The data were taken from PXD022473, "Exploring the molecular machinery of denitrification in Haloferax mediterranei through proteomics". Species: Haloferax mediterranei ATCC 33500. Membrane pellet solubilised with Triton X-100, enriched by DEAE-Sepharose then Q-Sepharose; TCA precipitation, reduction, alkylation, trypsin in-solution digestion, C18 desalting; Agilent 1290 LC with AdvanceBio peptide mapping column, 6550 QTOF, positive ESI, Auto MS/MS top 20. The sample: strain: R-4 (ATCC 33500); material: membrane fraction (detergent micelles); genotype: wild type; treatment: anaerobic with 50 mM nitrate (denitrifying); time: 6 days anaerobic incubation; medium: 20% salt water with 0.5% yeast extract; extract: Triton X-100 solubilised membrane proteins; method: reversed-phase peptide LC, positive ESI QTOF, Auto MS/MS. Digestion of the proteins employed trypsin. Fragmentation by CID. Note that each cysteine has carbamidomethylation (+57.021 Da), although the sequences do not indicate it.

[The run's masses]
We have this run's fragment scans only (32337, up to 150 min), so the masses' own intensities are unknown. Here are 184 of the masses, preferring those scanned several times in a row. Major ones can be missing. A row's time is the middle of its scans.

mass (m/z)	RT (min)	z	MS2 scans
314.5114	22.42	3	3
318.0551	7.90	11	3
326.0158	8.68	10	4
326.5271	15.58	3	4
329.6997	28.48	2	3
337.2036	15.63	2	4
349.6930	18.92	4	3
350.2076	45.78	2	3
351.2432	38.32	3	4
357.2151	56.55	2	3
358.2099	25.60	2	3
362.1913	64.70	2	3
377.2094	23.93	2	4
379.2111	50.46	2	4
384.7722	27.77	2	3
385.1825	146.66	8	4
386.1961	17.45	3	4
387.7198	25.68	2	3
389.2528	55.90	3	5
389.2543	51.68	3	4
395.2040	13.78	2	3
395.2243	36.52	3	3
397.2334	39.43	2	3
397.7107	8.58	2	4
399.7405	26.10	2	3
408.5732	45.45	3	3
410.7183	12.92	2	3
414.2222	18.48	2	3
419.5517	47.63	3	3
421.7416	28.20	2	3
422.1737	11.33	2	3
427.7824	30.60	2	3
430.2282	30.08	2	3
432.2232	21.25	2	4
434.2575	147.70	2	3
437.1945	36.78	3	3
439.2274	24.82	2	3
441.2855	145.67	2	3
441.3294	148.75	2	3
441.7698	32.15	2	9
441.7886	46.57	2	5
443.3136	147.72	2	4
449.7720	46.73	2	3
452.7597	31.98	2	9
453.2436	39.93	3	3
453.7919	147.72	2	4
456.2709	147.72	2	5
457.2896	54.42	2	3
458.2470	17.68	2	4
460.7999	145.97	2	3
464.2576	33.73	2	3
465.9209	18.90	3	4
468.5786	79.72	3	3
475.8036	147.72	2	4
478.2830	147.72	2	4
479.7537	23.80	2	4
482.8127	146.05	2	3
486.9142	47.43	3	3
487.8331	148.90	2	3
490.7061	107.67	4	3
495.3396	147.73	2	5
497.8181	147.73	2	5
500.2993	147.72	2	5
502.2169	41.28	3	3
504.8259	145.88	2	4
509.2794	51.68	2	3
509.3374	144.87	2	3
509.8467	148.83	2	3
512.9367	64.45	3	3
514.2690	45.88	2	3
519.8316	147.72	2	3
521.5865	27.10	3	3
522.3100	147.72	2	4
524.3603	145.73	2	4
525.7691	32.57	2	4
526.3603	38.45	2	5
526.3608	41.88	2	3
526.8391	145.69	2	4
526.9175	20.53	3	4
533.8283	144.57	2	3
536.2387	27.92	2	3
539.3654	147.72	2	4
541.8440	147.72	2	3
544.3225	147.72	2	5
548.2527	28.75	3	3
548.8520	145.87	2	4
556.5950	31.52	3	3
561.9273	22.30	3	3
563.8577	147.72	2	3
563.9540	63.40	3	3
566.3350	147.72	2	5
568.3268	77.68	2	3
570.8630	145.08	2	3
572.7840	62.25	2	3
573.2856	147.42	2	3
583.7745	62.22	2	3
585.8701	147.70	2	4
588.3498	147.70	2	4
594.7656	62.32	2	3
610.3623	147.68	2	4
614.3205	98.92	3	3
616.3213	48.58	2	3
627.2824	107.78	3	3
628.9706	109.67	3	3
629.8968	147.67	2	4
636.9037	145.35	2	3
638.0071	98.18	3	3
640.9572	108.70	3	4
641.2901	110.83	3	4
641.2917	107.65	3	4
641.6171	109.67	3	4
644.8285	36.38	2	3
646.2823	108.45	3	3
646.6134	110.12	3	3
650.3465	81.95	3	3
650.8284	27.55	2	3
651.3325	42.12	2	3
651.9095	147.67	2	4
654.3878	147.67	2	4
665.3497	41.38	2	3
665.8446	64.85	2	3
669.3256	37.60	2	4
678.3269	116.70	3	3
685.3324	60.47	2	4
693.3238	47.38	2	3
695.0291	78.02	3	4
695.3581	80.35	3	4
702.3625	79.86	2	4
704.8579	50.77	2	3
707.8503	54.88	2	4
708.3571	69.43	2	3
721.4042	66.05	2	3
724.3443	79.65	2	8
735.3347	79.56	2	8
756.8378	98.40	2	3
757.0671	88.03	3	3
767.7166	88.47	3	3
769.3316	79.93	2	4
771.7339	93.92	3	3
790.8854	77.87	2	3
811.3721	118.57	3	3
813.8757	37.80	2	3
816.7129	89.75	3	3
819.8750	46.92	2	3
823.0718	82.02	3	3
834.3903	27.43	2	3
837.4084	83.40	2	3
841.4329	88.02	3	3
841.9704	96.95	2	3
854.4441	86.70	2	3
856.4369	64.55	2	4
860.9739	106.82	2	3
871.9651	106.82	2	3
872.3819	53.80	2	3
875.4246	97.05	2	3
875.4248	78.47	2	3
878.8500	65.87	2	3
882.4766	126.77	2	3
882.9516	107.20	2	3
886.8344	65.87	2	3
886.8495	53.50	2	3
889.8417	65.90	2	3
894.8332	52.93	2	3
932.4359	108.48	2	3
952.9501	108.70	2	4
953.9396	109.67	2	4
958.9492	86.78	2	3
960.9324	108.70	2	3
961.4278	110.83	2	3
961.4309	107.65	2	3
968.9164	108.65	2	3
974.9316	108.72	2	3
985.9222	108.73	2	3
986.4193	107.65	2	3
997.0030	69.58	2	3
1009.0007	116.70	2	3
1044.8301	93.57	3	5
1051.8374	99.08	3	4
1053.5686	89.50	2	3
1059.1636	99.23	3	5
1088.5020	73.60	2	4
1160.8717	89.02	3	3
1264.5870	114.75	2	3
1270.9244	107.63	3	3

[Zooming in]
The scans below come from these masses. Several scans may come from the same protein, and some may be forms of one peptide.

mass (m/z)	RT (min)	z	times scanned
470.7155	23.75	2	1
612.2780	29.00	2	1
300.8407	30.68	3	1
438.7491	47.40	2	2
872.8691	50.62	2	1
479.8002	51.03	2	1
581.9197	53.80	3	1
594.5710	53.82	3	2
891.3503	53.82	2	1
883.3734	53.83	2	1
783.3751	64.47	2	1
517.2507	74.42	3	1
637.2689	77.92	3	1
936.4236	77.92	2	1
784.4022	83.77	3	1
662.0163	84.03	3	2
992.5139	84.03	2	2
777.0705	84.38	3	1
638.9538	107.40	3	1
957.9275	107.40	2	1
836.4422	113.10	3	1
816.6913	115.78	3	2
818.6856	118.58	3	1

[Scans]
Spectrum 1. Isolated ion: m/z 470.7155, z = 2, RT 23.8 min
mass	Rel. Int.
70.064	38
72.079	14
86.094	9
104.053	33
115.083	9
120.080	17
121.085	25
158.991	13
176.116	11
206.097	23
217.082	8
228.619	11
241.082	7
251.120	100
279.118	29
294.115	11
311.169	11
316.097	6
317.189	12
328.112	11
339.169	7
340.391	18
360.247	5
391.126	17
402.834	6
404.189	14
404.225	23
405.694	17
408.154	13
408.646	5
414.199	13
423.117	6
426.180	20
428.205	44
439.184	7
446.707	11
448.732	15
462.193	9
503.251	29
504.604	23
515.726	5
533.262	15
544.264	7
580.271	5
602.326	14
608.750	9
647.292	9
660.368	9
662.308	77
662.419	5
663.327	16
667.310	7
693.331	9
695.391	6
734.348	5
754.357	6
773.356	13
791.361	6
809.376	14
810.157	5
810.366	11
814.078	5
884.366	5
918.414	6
Candidate peptides:
1. MFEESAAR: 0.99
Fragment ions: 104.05: immonium M, 120.08: immonium F, 251.12: a2, 279.12: b2, 317.19: y3, 404.23: y4, 408.15: b3, 462.19: prec-NH3(2+), 533.26: y5, 662.31: y6, 791.36: y7-H2O, 809.38: y7

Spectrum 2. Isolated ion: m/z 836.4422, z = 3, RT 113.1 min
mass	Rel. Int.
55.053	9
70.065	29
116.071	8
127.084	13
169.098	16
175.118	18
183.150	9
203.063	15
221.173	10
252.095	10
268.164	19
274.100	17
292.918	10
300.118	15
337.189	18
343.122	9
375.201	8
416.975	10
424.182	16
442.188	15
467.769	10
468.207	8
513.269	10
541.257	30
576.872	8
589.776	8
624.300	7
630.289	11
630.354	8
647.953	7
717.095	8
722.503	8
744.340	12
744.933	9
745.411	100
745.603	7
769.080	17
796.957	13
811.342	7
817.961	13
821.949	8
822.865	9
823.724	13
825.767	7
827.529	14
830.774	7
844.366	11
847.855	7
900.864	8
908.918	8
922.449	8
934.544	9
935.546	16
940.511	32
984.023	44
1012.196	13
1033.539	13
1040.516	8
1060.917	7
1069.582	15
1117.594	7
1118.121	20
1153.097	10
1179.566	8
Candidate peptides:
1. SDAPAVSPDSVSLSFLPLAHVLER: 0.90
Fragment ions: 70.07: immonium P, 175.12: y1, 203.06: b2, 268.16: int PAV, 274.10: b3, 300.12: int SPD, 424.18: b5-H2O, 442.19: b5, 467.77: y8(2+), 541.26: b6, 769.08: y22(3+), 830.77: prec-NH3(3+), 934.54: y8, 940.51: y17(2+), 984.02: y18(2+), 1033.54: y19(2+), 1117.59: y21(2+), 1153.10: y22(2+)

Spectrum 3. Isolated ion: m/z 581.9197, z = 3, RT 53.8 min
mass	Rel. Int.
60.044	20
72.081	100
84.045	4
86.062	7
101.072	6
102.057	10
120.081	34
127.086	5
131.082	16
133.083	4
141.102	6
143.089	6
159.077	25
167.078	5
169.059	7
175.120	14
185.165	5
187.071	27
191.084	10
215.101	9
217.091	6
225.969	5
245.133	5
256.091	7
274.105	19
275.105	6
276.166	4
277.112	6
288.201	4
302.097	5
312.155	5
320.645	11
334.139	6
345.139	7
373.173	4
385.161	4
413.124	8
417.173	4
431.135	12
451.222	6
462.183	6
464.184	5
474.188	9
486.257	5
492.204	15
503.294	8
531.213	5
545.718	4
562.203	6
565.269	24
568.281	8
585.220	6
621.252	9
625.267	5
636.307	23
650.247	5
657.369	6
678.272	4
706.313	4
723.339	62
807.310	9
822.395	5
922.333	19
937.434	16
Candidate peptides:
1. ASDAFEGEDVSANEFR: 0.99
Fragment ions: 60.04: immonium S, 72.08: immonium V, 84.05: immonium E-H2O, 120.08: immonium F, 131.08: a2, 159.08: b2, 175.12: y1, 187.07: int DA, 215.10: int DV, 256.09: b3-H2O, 274.11: b3, 302.10: int GED, 334.14: int DAF, 345.14: b4, 373.17: int DVSA, 451.22: y3, 492.20: b5, 565.27: y4, 621.25: b6, 636.31: y5, 678.27: b7, 706.31: y6-NH3, 723.34: y6, 807.31: b8, 822.40: y7, 922.33: b9, 937.43: y8

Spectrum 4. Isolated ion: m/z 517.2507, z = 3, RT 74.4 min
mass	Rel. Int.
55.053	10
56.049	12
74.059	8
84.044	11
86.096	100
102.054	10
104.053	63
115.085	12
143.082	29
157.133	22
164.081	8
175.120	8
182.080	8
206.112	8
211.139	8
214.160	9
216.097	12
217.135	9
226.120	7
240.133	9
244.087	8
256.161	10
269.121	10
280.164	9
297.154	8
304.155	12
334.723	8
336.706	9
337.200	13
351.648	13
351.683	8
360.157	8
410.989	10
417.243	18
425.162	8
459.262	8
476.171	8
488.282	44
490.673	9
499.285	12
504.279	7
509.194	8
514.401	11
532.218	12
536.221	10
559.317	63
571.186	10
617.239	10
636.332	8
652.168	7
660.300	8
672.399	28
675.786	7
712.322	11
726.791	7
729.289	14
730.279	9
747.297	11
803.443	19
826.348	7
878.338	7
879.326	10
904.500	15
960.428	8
Candidate peptides:
1. AAEMNETMLAALER: 0.99
Fragment ions: 74.06: immonium T, 84.04: immonium E-H2O, 86.10: immonium L/I, 102.05: immonium E, 104.05: immonium M, 115.09: a2, 143.08: b2, 175.12: y1, 280.16: y5(2+), 336.71: y6(2+), 417.24: y3, 488.28: y4, 559.32: y5, 672.40: y6, 729.29: b7-H2O, 730.28: b7-NH3, 747.30: b7, 803.44: y7, 878.34: b8, 904.50: y8

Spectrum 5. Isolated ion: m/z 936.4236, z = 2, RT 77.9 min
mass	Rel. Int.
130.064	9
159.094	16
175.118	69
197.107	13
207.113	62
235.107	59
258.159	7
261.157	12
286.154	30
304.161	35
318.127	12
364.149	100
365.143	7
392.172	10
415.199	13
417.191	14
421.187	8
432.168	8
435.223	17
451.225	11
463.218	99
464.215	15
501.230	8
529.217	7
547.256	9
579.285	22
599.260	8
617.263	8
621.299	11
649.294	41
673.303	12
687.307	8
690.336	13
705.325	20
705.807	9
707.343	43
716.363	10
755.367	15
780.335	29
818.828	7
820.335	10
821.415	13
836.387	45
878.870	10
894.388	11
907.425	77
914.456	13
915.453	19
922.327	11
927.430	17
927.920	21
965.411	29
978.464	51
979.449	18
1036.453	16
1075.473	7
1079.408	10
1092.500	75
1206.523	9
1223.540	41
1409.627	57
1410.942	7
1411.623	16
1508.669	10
Candidate peptides:
1. AYEVWMNAAEQQFER: 0.99
Fragment ions: 159.09: immonium W, 175.12: y1, 207.11: a2, 235.11: b2, 286.15: y2-H2O, 304.16: y2, 318.13: int WM, 364.15: b3, 415.20: int EVW, 417.19: int VWM, 432.17: int WMN, 435.22: a4, 451.23: y3, 463.22: b4, 579.29: y4, 621.30: a5, 649.29: b5, 705.33: y11(2+), 707.34: y5, 780.34: b6, 836.39: y6, 894.39: b7, 907.43: y7, 965.41: b8, 978.46: y8, 1036.45: b9, 1075.47: y9-NH3, 1092.50: y9, 1206.52: y10-NH3, 1223.54: y10, 1409.63: y11, 1508.67: y12

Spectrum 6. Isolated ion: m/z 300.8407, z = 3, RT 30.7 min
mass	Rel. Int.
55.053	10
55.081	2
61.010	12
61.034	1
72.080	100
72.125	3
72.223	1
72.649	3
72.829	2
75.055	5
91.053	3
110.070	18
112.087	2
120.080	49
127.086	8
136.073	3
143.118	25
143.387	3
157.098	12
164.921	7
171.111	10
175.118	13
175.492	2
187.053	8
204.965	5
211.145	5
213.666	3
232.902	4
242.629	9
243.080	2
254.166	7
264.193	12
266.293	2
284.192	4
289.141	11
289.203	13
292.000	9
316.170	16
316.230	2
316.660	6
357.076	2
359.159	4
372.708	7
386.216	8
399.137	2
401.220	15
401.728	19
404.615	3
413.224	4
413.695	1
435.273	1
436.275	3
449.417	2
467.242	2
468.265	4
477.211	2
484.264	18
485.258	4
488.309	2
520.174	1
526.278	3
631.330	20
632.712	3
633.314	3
Candidate peptides:
1. VGIFAHTR: 0.99
Fragment ions: 72.08: immonium V, 110.07: immonium H, 112.09: immonium R-NH3, 120.08: immonium F, 143.12: int GI-CO, 157.10: b2, 171.11: int GI, 175.12: y1, 316.17: y5(2+), 372.71: y6(2+), 401.22: y7(2+), 413.22: y3, 467.24: y4-NH3, 484.26: y4, 631.33: y5

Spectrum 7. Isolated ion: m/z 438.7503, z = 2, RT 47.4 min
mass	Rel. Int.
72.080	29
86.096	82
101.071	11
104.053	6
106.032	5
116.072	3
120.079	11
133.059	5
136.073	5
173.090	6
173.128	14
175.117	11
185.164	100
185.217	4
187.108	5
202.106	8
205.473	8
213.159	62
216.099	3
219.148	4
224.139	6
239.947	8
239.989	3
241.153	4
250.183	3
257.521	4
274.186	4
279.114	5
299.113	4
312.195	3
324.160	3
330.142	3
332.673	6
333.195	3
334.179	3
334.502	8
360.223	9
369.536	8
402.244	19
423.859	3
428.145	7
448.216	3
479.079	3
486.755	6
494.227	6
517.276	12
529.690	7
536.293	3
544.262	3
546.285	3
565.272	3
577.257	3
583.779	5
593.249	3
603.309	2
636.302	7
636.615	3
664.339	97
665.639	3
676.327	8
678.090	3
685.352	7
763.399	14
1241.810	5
Candidate peptides:
1. LVFDQVR: 0.99
Fragment ions: 72.08: immonium V, 86.10: immonium L/I, 101.07: immonium Q, 120.08: immonium F, 175.12: y1, 185.16: a2, 213.16: b2, 274.19: y2, 324.16: y5-NH3(2+), 332.67: y5(2+), 360.22: b3, 402.24: y3, 517.28: y4, 603.31: b5, 664.34: y5, 685.35: b6-NH3, 763.40: y6

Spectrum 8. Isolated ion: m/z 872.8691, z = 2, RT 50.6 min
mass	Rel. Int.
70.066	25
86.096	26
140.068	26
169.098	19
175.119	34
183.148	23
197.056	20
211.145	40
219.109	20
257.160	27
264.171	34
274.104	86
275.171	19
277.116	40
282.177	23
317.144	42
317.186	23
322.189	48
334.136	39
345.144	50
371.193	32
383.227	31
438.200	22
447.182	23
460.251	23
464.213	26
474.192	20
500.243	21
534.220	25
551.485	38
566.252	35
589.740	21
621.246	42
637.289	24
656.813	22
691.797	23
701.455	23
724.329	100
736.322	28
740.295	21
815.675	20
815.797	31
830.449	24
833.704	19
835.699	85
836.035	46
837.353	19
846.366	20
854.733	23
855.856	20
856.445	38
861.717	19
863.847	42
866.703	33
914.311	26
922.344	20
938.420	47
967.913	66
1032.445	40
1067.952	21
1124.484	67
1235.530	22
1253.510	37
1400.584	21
Against scan 3, this peptide measures about 0.99 Da heavier. Recurring here: scan 3's b3, b4, b6, b9 and y1. Moved by the same mass: scan 3's y4 to 566.25, y5 to 637.29, y6 to 724.33, y8 to 938.42.
Candidate peptides:
1. ASDAFEGEDVSAN[+0.9840]EFR: 0.90
Fragment ions: 175.12: y1, 274.10: b3, 317.14: a4, 322.19: y2, 345.14: b4, 474.19: b5-H2O, 566.25: y4, 621.25: b6, 637.29: y5, 691.80: y12-H2O(2+), 724.33: y6, 736.32: y13(2+), 837.35: y15(2+), 863.85: prec-H2O(2+), 922.34: b9, 938.42: y8, 1124.48: y10, 1235.53: y11-H2O, 1253.51: y11, 1400.58: y12

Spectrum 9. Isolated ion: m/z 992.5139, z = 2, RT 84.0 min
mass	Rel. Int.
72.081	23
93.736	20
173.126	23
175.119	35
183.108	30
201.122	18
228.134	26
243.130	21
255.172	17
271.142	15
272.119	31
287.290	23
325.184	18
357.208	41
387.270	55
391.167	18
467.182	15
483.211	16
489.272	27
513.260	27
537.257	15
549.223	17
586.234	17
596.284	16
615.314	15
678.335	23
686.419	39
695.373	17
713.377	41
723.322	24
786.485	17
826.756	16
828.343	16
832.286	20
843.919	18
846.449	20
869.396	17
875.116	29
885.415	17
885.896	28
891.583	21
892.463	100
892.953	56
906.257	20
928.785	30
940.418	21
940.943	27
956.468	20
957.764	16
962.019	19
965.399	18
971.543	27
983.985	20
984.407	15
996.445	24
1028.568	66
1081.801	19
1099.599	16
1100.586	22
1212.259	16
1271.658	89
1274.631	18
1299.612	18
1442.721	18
Candidate peptides:
1. TVVGDQLGDAGGEVGELLVR: 0.90
Fragment ions: 72.08: immonium V, 173.13: a2, 175.12: y1, 201.12: b2, 357.21: b4, 387.27: y3, 686.42: y6, 695.37: b7-H2O, 713.38: b7, 885.42: b9, 892.46: y18(2+), 956.47: b10, 971.54: y9, 996.45: b11-NH3, 1028.57: y10, 1099.60: y11, 1271.66: y13

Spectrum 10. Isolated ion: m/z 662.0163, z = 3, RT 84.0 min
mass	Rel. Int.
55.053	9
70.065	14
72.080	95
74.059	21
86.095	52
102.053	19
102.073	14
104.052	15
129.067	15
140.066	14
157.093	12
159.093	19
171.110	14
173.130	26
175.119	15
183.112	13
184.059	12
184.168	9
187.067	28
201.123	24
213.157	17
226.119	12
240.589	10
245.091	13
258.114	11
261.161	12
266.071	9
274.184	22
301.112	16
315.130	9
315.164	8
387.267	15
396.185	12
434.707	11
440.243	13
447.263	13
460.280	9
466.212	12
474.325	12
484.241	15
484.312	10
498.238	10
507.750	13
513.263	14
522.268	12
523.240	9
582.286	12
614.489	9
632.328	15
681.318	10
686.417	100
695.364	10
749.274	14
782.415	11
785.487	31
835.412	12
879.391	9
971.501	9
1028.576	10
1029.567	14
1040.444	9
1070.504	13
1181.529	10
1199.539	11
The same neutral mass as scan 9, in a different charge state and at about the same time. Recurring here: scan 9's b2, y1, y3, y6 and y10.
Candidate peptides:
1. TVVGDQLGDAGGEVGELLVR: 0.90
Fragment ions: 72.08: immonium V, 74.06: a1, 86.10: immonium L/I, 102.05: immonium E, 129.07: int AG, 173.13: a2, 175.12: y1, 183.11: b2-H2O, 201.12: b2, 213.16: int LV, 274.18: y2, 301.11: int GDQ, 315.13: int AGGE, 387.27: y3, 582.29: b6-H2O, 686.42: y6, 695.36: b7-H2O, 785.49: y7, 1028.58: y10, 1070.50: b12, 1181.53: b13-H2O, 1199.54: b13

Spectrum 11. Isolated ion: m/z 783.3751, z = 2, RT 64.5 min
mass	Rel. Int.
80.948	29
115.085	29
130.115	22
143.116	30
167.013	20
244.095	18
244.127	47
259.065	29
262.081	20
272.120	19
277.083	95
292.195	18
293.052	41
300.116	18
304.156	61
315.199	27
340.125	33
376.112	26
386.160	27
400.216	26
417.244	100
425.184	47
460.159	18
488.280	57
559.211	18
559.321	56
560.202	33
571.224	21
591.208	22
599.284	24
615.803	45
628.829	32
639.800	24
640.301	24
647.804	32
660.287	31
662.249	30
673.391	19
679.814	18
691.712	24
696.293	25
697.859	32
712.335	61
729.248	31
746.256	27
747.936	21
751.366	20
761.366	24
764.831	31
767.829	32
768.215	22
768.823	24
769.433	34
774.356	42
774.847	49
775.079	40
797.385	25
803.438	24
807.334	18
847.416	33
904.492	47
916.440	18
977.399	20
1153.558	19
Against scan 4, this peptide measures about 16.01 Da heavier. Recurring here: scan 4's y3, y4, y5, y7 and y8.
Candidate peptides:
1. AAEM[+15.9949]NETMLAALER: 0.90
Fragment ions: 115.09: a2, 244.13: a3, 272.12: b3, 304.16: y2, 400.22: y3-NH3, 417.24: y3, 488.28: y4, 559.32: y5, 615.80: y11-CH4SO(2+), 647.80: y11(2+), 662.25: b6, 712.34: y12(2+), 746.26: b7-NH3, 751.37: prec-CH4SO(2+), 774.36: prec-H2O(2+), 774.85: prec-NH3(2+), 803.44: y7, 904.49: y8

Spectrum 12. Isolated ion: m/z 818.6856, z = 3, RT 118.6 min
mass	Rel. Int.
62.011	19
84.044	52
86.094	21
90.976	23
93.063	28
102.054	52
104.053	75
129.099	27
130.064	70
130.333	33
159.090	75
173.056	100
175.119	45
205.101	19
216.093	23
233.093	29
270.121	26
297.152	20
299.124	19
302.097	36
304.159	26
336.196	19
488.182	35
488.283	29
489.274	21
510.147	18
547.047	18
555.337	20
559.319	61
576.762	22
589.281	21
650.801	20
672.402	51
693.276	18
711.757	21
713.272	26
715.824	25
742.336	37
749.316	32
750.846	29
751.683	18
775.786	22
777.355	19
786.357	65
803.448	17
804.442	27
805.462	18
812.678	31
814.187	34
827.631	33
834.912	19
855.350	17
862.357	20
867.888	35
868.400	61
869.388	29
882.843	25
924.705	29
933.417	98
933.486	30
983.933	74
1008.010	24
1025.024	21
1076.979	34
Relative to scan 4, the neutral mass is about 904.30 Da heavier. Recurring here: that scan's y1, y4, y5, y6 and y7.
Candidate peptides:
1. GDEWTMYAAEMNETMLAALER with a sodium ion in place of a proton (+21.982 Da) (unlocalised): 0.90
Fragment ions: 84.04: immonium E-H2O, 86.09: immonium L/I, 102.05: immonium E, 104.05: immonium M, 159.09: immonium W, 173.06: b2, 175.12: y1, 205.10: int TM-CO, 233.09: int TM, 302.10: b3, 304.16: y2, 488.18: b4, 488.28: y4, 559.32: y5, 672.40: y6, 742.34: y13-NH3(2+), 750.85: y13(2+), 777.36: y14-H2O(2+), 786.36: y14(2+), 803.45: y7, 812.68: prec-H2O(3+), 867.89: y15(2+), 933.42: y16(2+), 983.93: y17(2+), 1076.98: y18(2+)

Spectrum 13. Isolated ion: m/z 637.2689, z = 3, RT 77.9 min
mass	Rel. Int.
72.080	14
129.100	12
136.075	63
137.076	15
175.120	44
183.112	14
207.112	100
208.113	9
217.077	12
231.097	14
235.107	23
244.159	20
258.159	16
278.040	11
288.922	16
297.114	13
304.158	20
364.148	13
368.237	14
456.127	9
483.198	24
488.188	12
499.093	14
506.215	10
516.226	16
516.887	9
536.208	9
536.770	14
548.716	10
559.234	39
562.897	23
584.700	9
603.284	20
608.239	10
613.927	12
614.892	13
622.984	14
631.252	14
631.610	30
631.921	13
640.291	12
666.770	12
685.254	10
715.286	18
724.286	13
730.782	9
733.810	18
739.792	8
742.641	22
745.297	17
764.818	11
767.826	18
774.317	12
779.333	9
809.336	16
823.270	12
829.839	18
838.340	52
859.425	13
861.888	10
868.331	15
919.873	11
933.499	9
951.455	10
Against scan 5, the neutral mass is about 37.95 Da heavier. Recurring here: scan 5's b2, b3, y1 and y2. Shifted by that mass, divided by the ion's charge: scan 5's y11(2+) to 724.29.
Candidate peptides:
1. AYEVWMNAAEQQFER plus a potassium ion in place of a proton (+37.956 Da), site not determined: 0.90
Fragment ions: 72.08: immonium V, 136.08: immonium Y, 175.12: y1, 207.11: a2, 235.11: b2, 304.16: y2, 364.15: b3, 559.23: y13(3+), 631.25: y10(2+), 715.29: y11-H2O(2+), 724.29: y11(2+), 764.82: y12-H2O(2+), 829.84: y13-NH3(2+), 838.34: y13(2+), 919.87: y14(2+)

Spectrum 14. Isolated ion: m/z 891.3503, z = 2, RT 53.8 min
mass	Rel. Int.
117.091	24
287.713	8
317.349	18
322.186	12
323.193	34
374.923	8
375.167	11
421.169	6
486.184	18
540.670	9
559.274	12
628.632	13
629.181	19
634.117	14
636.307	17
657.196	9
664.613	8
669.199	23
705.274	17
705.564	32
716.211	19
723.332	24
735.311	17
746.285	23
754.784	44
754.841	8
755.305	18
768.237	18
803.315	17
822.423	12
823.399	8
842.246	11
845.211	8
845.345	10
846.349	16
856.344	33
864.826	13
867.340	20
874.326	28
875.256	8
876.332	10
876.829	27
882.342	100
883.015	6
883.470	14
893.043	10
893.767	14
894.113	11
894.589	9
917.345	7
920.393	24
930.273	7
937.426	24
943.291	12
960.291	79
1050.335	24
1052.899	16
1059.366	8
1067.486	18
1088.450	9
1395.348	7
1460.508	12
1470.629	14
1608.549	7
Candidate peptides:
1. ASDAFEGEDVSANEFR with a calcium ion in place of two protons (+37.947 Da) (unlocalised): 0.35
Fragment ions: 322.19: y2, 636.31: y5, 716.21: b7, 723.33: y6, 803.32: y14-H2O(2+), 822.42: y7, 882.34: prec-H2O(2+), 920.39: y8-NH3, 937.43: y8, 960.29: b9, 1059.37: b10, 1460.51: b14, 1470.63: y13

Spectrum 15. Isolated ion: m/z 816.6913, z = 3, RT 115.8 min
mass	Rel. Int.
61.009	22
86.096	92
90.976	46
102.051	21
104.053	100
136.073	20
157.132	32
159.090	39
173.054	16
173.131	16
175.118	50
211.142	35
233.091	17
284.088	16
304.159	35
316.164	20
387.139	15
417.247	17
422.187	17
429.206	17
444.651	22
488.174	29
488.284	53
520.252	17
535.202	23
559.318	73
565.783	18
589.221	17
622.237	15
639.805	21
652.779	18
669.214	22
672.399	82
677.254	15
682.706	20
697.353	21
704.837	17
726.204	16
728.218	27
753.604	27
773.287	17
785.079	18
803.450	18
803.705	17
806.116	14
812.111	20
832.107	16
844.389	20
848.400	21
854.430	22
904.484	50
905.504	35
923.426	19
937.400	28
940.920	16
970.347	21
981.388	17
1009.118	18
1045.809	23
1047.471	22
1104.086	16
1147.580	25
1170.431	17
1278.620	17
Against scan 11, the neutral mass is about 882.32 Da heavier. The peaks in common include scan 11's y2, y3, y4, y5, y7 and y8.
Candidate peptides:
1. GDEWTM[+15.9949]YAAEMNETMLAALER: 0.98
Fragment ions: 86.10: immonium L/I, 104.05: immonium M, 136.07: immonium Y, 159.09: immonium W, 173.05: b2, 175.12: y1, 284.09: b3-H2O, 304.16: y2, 417.25: y3, 488.17: b4, 488.28: y4, 559.32: y5, 565.78: y10-NH3(2+), 589.22: b5, 639.81: y11(2+), 672.40: y6, 803.45: y7, 848.40: y15-NH3(2+), 904.48: y8, 970.35: b8, 1147.58: y10, 1170.43: b10, 1278.62: y11

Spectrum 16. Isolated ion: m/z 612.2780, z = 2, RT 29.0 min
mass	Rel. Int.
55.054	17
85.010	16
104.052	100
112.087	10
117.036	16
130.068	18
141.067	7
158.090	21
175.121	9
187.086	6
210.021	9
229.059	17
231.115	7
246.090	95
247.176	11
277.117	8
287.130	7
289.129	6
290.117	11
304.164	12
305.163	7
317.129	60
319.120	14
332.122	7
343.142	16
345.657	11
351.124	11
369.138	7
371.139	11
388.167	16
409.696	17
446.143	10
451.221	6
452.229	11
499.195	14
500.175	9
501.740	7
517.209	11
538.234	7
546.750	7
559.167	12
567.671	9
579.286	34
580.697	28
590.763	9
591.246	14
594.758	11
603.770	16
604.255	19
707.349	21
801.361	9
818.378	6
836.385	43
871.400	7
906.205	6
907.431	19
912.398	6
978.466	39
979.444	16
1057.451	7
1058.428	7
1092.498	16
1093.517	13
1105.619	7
Against scan 5, this peptide measures about 648.29 Da lighter. Recurring here: that scan's y1, y2, y4, y5, y6, y7, y8 and y9. Shifted by that mass: scan 5's b7 to 246.09 (b2 here), b8 to 317.13 (b3 here), b9 to 388.17 (b4 here).
Candidate peptides:
1. MNAAEQQFER: 0.99
Fragment ions: 104.05: immonium M, 112.09: immonium R-NH3, 158.09: y1-NH3, 175.12: y1, 246.09: b2, 277.12: int FE, 287.13: y2-NH3, 289.13: a3, 304.16: y2, 317.13: b3, 345.66: y5-NH3(2+), 371.14: b4-NH3, 388.17: b4, 409.70: y6-H2O(2+), 499.20: b5-H2O, 500.18: b5-NH3, 517.21: b5, 538.23: y9-NH3(2+), 546.75: y9(2+), 579.29: y4, 603.77: prec-NH3(2+), 707.35: y5, 818.38: y6-H2O, 836.39: y6, 907.43: y7, 978.47: y8, 1092.50: y9

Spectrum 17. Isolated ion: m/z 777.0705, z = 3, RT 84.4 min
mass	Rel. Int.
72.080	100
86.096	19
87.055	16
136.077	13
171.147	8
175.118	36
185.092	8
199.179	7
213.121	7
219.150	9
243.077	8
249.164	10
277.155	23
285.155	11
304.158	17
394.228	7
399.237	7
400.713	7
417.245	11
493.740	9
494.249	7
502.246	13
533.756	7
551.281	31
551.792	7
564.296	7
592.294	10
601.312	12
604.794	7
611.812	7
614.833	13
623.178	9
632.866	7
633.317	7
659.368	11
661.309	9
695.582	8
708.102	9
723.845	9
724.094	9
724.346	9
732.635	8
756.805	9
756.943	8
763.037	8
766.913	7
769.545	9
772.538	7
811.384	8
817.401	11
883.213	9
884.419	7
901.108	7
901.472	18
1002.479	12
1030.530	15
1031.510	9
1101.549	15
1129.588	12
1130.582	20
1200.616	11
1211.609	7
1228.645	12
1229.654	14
Candidate peptides:
1. YLLSDPGANAVVVENQELLER: 0.99
Fragment ions: 72.08: immonium V, 86.10: immonium L/I, 87.06: immonium N, 136.08: immonium Y, 175.12: y1, 249.16: a2, 277.16: b2, 285.16: int NAV, 304.16: y2, 399.24: y3-H2O, 417.25: y3, 564.30: a5, 592.29: b5, 614.83: y10(2+), 659.37: y5, 817.40: b8, 901.47: y7, 1002.48: b10, 1030.53: y8, 1101.55: b11, 1129.59: y9, 1200.62: b12, 1211.61: y10-NH3, 1228.65: y10, 1229.65: y10 iso1

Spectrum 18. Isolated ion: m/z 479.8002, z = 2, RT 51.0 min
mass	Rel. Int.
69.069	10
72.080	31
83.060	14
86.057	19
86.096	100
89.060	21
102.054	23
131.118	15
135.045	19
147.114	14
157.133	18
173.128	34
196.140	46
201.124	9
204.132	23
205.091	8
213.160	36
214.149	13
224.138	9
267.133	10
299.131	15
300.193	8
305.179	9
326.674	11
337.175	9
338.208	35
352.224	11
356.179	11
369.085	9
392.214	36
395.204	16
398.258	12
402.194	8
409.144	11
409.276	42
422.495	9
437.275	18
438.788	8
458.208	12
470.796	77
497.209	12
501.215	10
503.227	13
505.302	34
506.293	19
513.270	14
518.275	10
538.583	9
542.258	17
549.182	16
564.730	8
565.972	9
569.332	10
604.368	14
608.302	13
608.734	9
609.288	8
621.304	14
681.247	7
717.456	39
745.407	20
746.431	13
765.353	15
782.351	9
Candidate peptides:
1. QILVLSTGK: 0.99
Fragment ions: 72.08: immonium V, 86.10: immonium L/I, 147.11: y1, 204.13: y2, 224.14: b2-H2O, 300.19: int VLS, 305.18: y3, 338.21: b3-NH3, 392.21: y4, 437.28: b4-NH3, 470.80: prec-H2O(2+), 505.30: y5, 604.37: y6, 717.46: y7

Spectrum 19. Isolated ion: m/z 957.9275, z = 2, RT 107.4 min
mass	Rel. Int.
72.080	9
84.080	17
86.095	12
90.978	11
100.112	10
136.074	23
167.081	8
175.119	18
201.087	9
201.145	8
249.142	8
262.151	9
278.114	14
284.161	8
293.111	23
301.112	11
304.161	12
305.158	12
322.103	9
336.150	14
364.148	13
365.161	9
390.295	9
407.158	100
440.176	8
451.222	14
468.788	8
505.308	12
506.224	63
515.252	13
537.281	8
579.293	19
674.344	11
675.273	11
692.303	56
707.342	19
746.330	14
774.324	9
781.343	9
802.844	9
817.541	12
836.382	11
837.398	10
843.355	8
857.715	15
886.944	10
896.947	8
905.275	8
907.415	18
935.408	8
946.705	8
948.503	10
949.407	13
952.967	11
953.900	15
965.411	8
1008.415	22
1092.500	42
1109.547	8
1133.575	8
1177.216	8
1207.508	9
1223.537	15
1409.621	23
Relative to scan 5, this peptide measures about 43.01 Da heavier. Shared peaks include scan 5's y3, y4, y5, y6, y7, y9, y10 and y11. Shifted by that mass: scan 5's b2 to 278.11, b3 to 407.16, b4 to 506.22, b5 to 692.30, b8 to 1008.42.
Candidate peptides:
1. [+43.0058]-AYEVWMNAAEQQFER: 0.90
Fragment ions: 72.08: immonium V, 136.07: immonium Y, 175.12: y1, 201.09: int AE, 278.11: b2, 293.11: int YE, 304.16: y2, 407.16: b3, 451.22: y3, 506.22: b4, 579.29: y4, 692.30: b5, 707.34: y5, 746.33: y12-NH3(2+), 836.38: y6, 907.42: y7, 949.41: prec-NH3(2+), 1008.42: b8, 1092.50: y9, 1223.54: y10, 1409.62: y11

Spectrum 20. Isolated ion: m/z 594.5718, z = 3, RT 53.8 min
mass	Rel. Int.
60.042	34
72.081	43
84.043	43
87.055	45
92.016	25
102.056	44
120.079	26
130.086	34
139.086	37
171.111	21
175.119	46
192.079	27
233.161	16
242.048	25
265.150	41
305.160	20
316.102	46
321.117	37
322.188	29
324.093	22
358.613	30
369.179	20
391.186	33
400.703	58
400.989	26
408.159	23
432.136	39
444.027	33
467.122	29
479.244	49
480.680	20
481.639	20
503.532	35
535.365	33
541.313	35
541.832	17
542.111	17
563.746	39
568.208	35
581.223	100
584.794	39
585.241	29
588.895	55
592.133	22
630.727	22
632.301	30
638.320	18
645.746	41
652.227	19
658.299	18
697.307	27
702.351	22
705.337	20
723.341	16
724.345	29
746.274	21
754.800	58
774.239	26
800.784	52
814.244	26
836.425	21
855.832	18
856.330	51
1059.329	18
Candidate peptides:
1. ASDAFEGEDVSANEFR, carrying a potassium ion in place of a proton (+37.956 Da) at an undetermined site: 0.40
Fragment ions: 72.08: immonium V, 84.04: immonium E-H2O, 87.06: immonium N, 120.08: immonium F, 175.12: y1, 305.16: y2-NH3, 322.19: y2, 581.22: y10(2+), 588.90: prec-NH3(3+), 645.75: y11(2+), 705.34: y6-H2O, 723.34: y6, 754.80: y13(2+), 855.83: y15(2+)

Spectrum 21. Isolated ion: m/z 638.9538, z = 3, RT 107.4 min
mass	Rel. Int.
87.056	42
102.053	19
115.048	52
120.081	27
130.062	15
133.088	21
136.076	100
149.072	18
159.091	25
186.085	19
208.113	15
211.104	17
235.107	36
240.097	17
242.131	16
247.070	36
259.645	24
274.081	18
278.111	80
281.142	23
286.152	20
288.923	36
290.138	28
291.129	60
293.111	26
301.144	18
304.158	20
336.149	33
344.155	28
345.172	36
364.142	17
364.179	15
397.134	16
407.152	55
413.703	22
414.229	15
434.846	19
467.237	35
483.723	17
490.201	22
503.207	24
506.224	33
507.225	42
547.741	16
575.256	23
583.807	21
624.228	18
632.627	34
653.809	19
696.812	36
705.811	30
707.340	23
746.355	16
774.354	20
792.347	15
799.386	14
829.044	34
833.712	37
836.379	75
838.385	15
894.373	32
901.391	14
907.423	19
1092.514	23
The same neutral mass as scan 19, in a different charge state and at about the same time. Recurring here: scan 19's b2, b3, b4, y2, y5, y6 and y7.
Candidate peptides:
1. [+43.0058]-AYEVWMNAAEQQFER: 0.90
Fragment ions: 87.06: a1, 102.05: immonium E, 115.05: b1, 120.08: immonium F, 136.08: immonium Y, 159.09: immonium W, 278.11: b2, 281.14: y4-H2O(2+), 286.15: y2-H2O, 304.16: y2, 345.17: y5-H2O(2+), 407.15: b3, 506.22: b4, 707.34: y5, 836.38: y6, 907.42: y7

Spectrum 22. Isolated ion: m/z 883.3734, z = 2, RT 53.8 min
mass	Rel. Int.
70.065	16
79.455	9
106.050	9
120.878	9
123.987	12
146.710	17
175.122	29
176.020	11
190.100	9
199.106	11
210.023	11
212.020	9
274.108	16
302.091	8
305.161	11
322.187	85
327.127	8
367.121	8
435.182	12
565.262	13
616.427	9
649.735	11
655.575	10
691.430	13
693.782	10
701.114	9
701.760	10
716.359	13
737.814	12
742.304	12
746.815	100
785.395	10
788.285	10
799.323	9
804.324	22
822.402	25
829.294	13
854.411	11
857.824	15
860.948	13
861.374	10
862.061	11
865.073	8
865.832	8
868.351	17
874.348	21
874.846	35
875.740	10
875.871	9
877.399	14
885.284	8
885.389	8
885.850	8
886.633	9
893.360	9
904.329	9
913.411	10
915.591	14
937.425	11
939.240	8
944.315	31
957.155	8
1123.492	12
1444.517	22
Relative to scan 3, the neutral mass is about 21.99 Da heavier. The peaks in common include scan 3's b3, y1, y4, y7 and y8. Shifted by that mass: that scan's b8 to 829.29, b9 to 944.32.
Candidate peptides:
1. ASDAFEGEDVSANEFR + a sodium ion in place of a proton (+21.982 Da) (site open): 0.90
Fragment ions: 175.12: y1, 274.11: b3, 305.16: y2-NH3, 322.19: y2, 327.13: b4-H2O, 565.26: y4, 737.81: y13-H2O(2+), 746.82: y13(2+), 804.32: y14(2+), 822.40: y7, 829.29: b8, 874.35: prec-H2O(2+), 874.85: prec-NH3(2+), 937.43: y8, 944.32: b9, 1123.49: y10, 1444.52: b14

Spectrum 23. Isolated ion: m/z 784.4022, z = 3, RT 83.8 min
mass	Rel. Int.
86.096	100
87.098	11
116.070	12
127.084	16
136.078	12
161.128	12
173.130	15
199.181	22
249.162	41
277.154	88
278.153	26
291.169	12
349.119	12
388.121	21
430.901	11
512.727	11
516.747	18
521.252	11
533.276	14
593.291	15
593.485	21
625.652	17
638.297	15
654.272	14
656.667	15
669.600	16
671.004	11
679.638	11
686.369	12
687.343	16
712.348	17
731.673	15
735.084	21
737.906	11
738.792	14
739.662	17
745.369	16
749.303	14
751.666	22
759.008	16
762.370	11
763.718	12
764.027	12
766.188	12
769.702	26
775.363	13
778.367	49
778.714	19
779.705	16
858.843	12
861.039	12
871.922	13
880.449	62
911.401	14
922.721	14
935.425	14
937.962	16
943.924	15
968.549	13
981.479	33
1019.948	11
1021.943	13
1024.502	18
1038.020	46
Candidate peptides: unidentified

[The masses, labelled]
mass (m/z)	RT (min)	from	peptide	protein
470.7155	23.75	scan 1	MFEESAAR	faa1
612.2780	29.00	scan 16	MNAAEQQFER	phaE
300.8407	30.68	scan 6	VGIFAHTR	faa1
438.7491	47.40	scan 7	LVFDQVR	faa1
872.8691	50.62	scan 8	ASDAFEGEDVSAN[+0.9840]EFR	phaE
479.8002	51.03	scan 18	QILVLSTGK	faa1
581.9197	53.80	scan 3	ASDAFEGEDVSANEFR	phaE
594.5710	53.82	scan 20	ASDAFEGEDVSANEFR, carrying a potassium ion in place of a proton (+37.956 Da) at an undetermined site (only a guess)	phaE, if the peptide is right
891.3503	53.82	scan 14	ASDAFEGEDVSANEFR plus a calcium ion in place of two protons (+37.947 Da), site not determined (only a guess)	phaE, if the peptide is right
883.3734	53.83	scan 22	ASDAFEGEDVSANEFR with a sodium ion in place of a proton (+21.982 Da); the site is not settled	phaE
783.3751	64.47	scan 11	AAEM[+15.9949]NETMLAALER	phaE
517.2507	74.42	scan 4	AAEMNETMLAALER	phaE
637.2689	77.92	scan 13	AYEVWMNAAEQQFER and a potassium ion in place of a proton (+37.956 Da), position not fixed by the fragments	phaE
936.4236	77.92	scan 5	AYEVWMNAAEQQFER	phaE
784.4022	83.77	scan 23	unassigned	-
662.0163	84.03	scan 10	TVVGDQLGDAGGEVGELLVR	faa1
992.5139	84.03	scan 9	TVVGDQLGDAGGEVGELLVR	faa1
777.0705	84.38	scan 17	YLLSDPGANAVVVENQELLER	faa1
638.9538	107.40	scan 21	[+43.0058]-AYEVWMNAAEQQFER	phaE
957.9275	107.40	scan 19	[+43.0058]-AYEVWMNAAEQQFER	phaE
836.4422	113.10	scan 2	SDAPAVSPDSVSLSFLPLAHVLER	faa1
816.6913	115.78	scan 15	GDEWTM[+15.9949]YAAEMNETMLAALER	phaE
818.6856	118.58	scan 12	GDEWTMYAAEMNETMLAALER and a sodium ion in place of a proton (+21.982 Da), position not fixed by the fragments	phaE

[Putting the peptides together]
- Scans 1, 2, 6, 7, 9, 10, 17 and 18: 7 peptides of Acyl-CoA synthetase (faa1, I3R642). These scans cover residues 23-30, 92-99, 130-150, 250-273, 366-372, 444-463 and 514-522 of its 667 residues.
- Scans 3, 4, 5, 8, 11, 12, 13, 15, 16, 19, 21 and 22: 5 peptides of Poly(3-hydroxyalkanoate) polymerase subunit PhaE (phaE, I3R9Z3). These scans cover residues 6-26 and 63-93 of its 182 residues. Scans 14 and 20 may belong here too.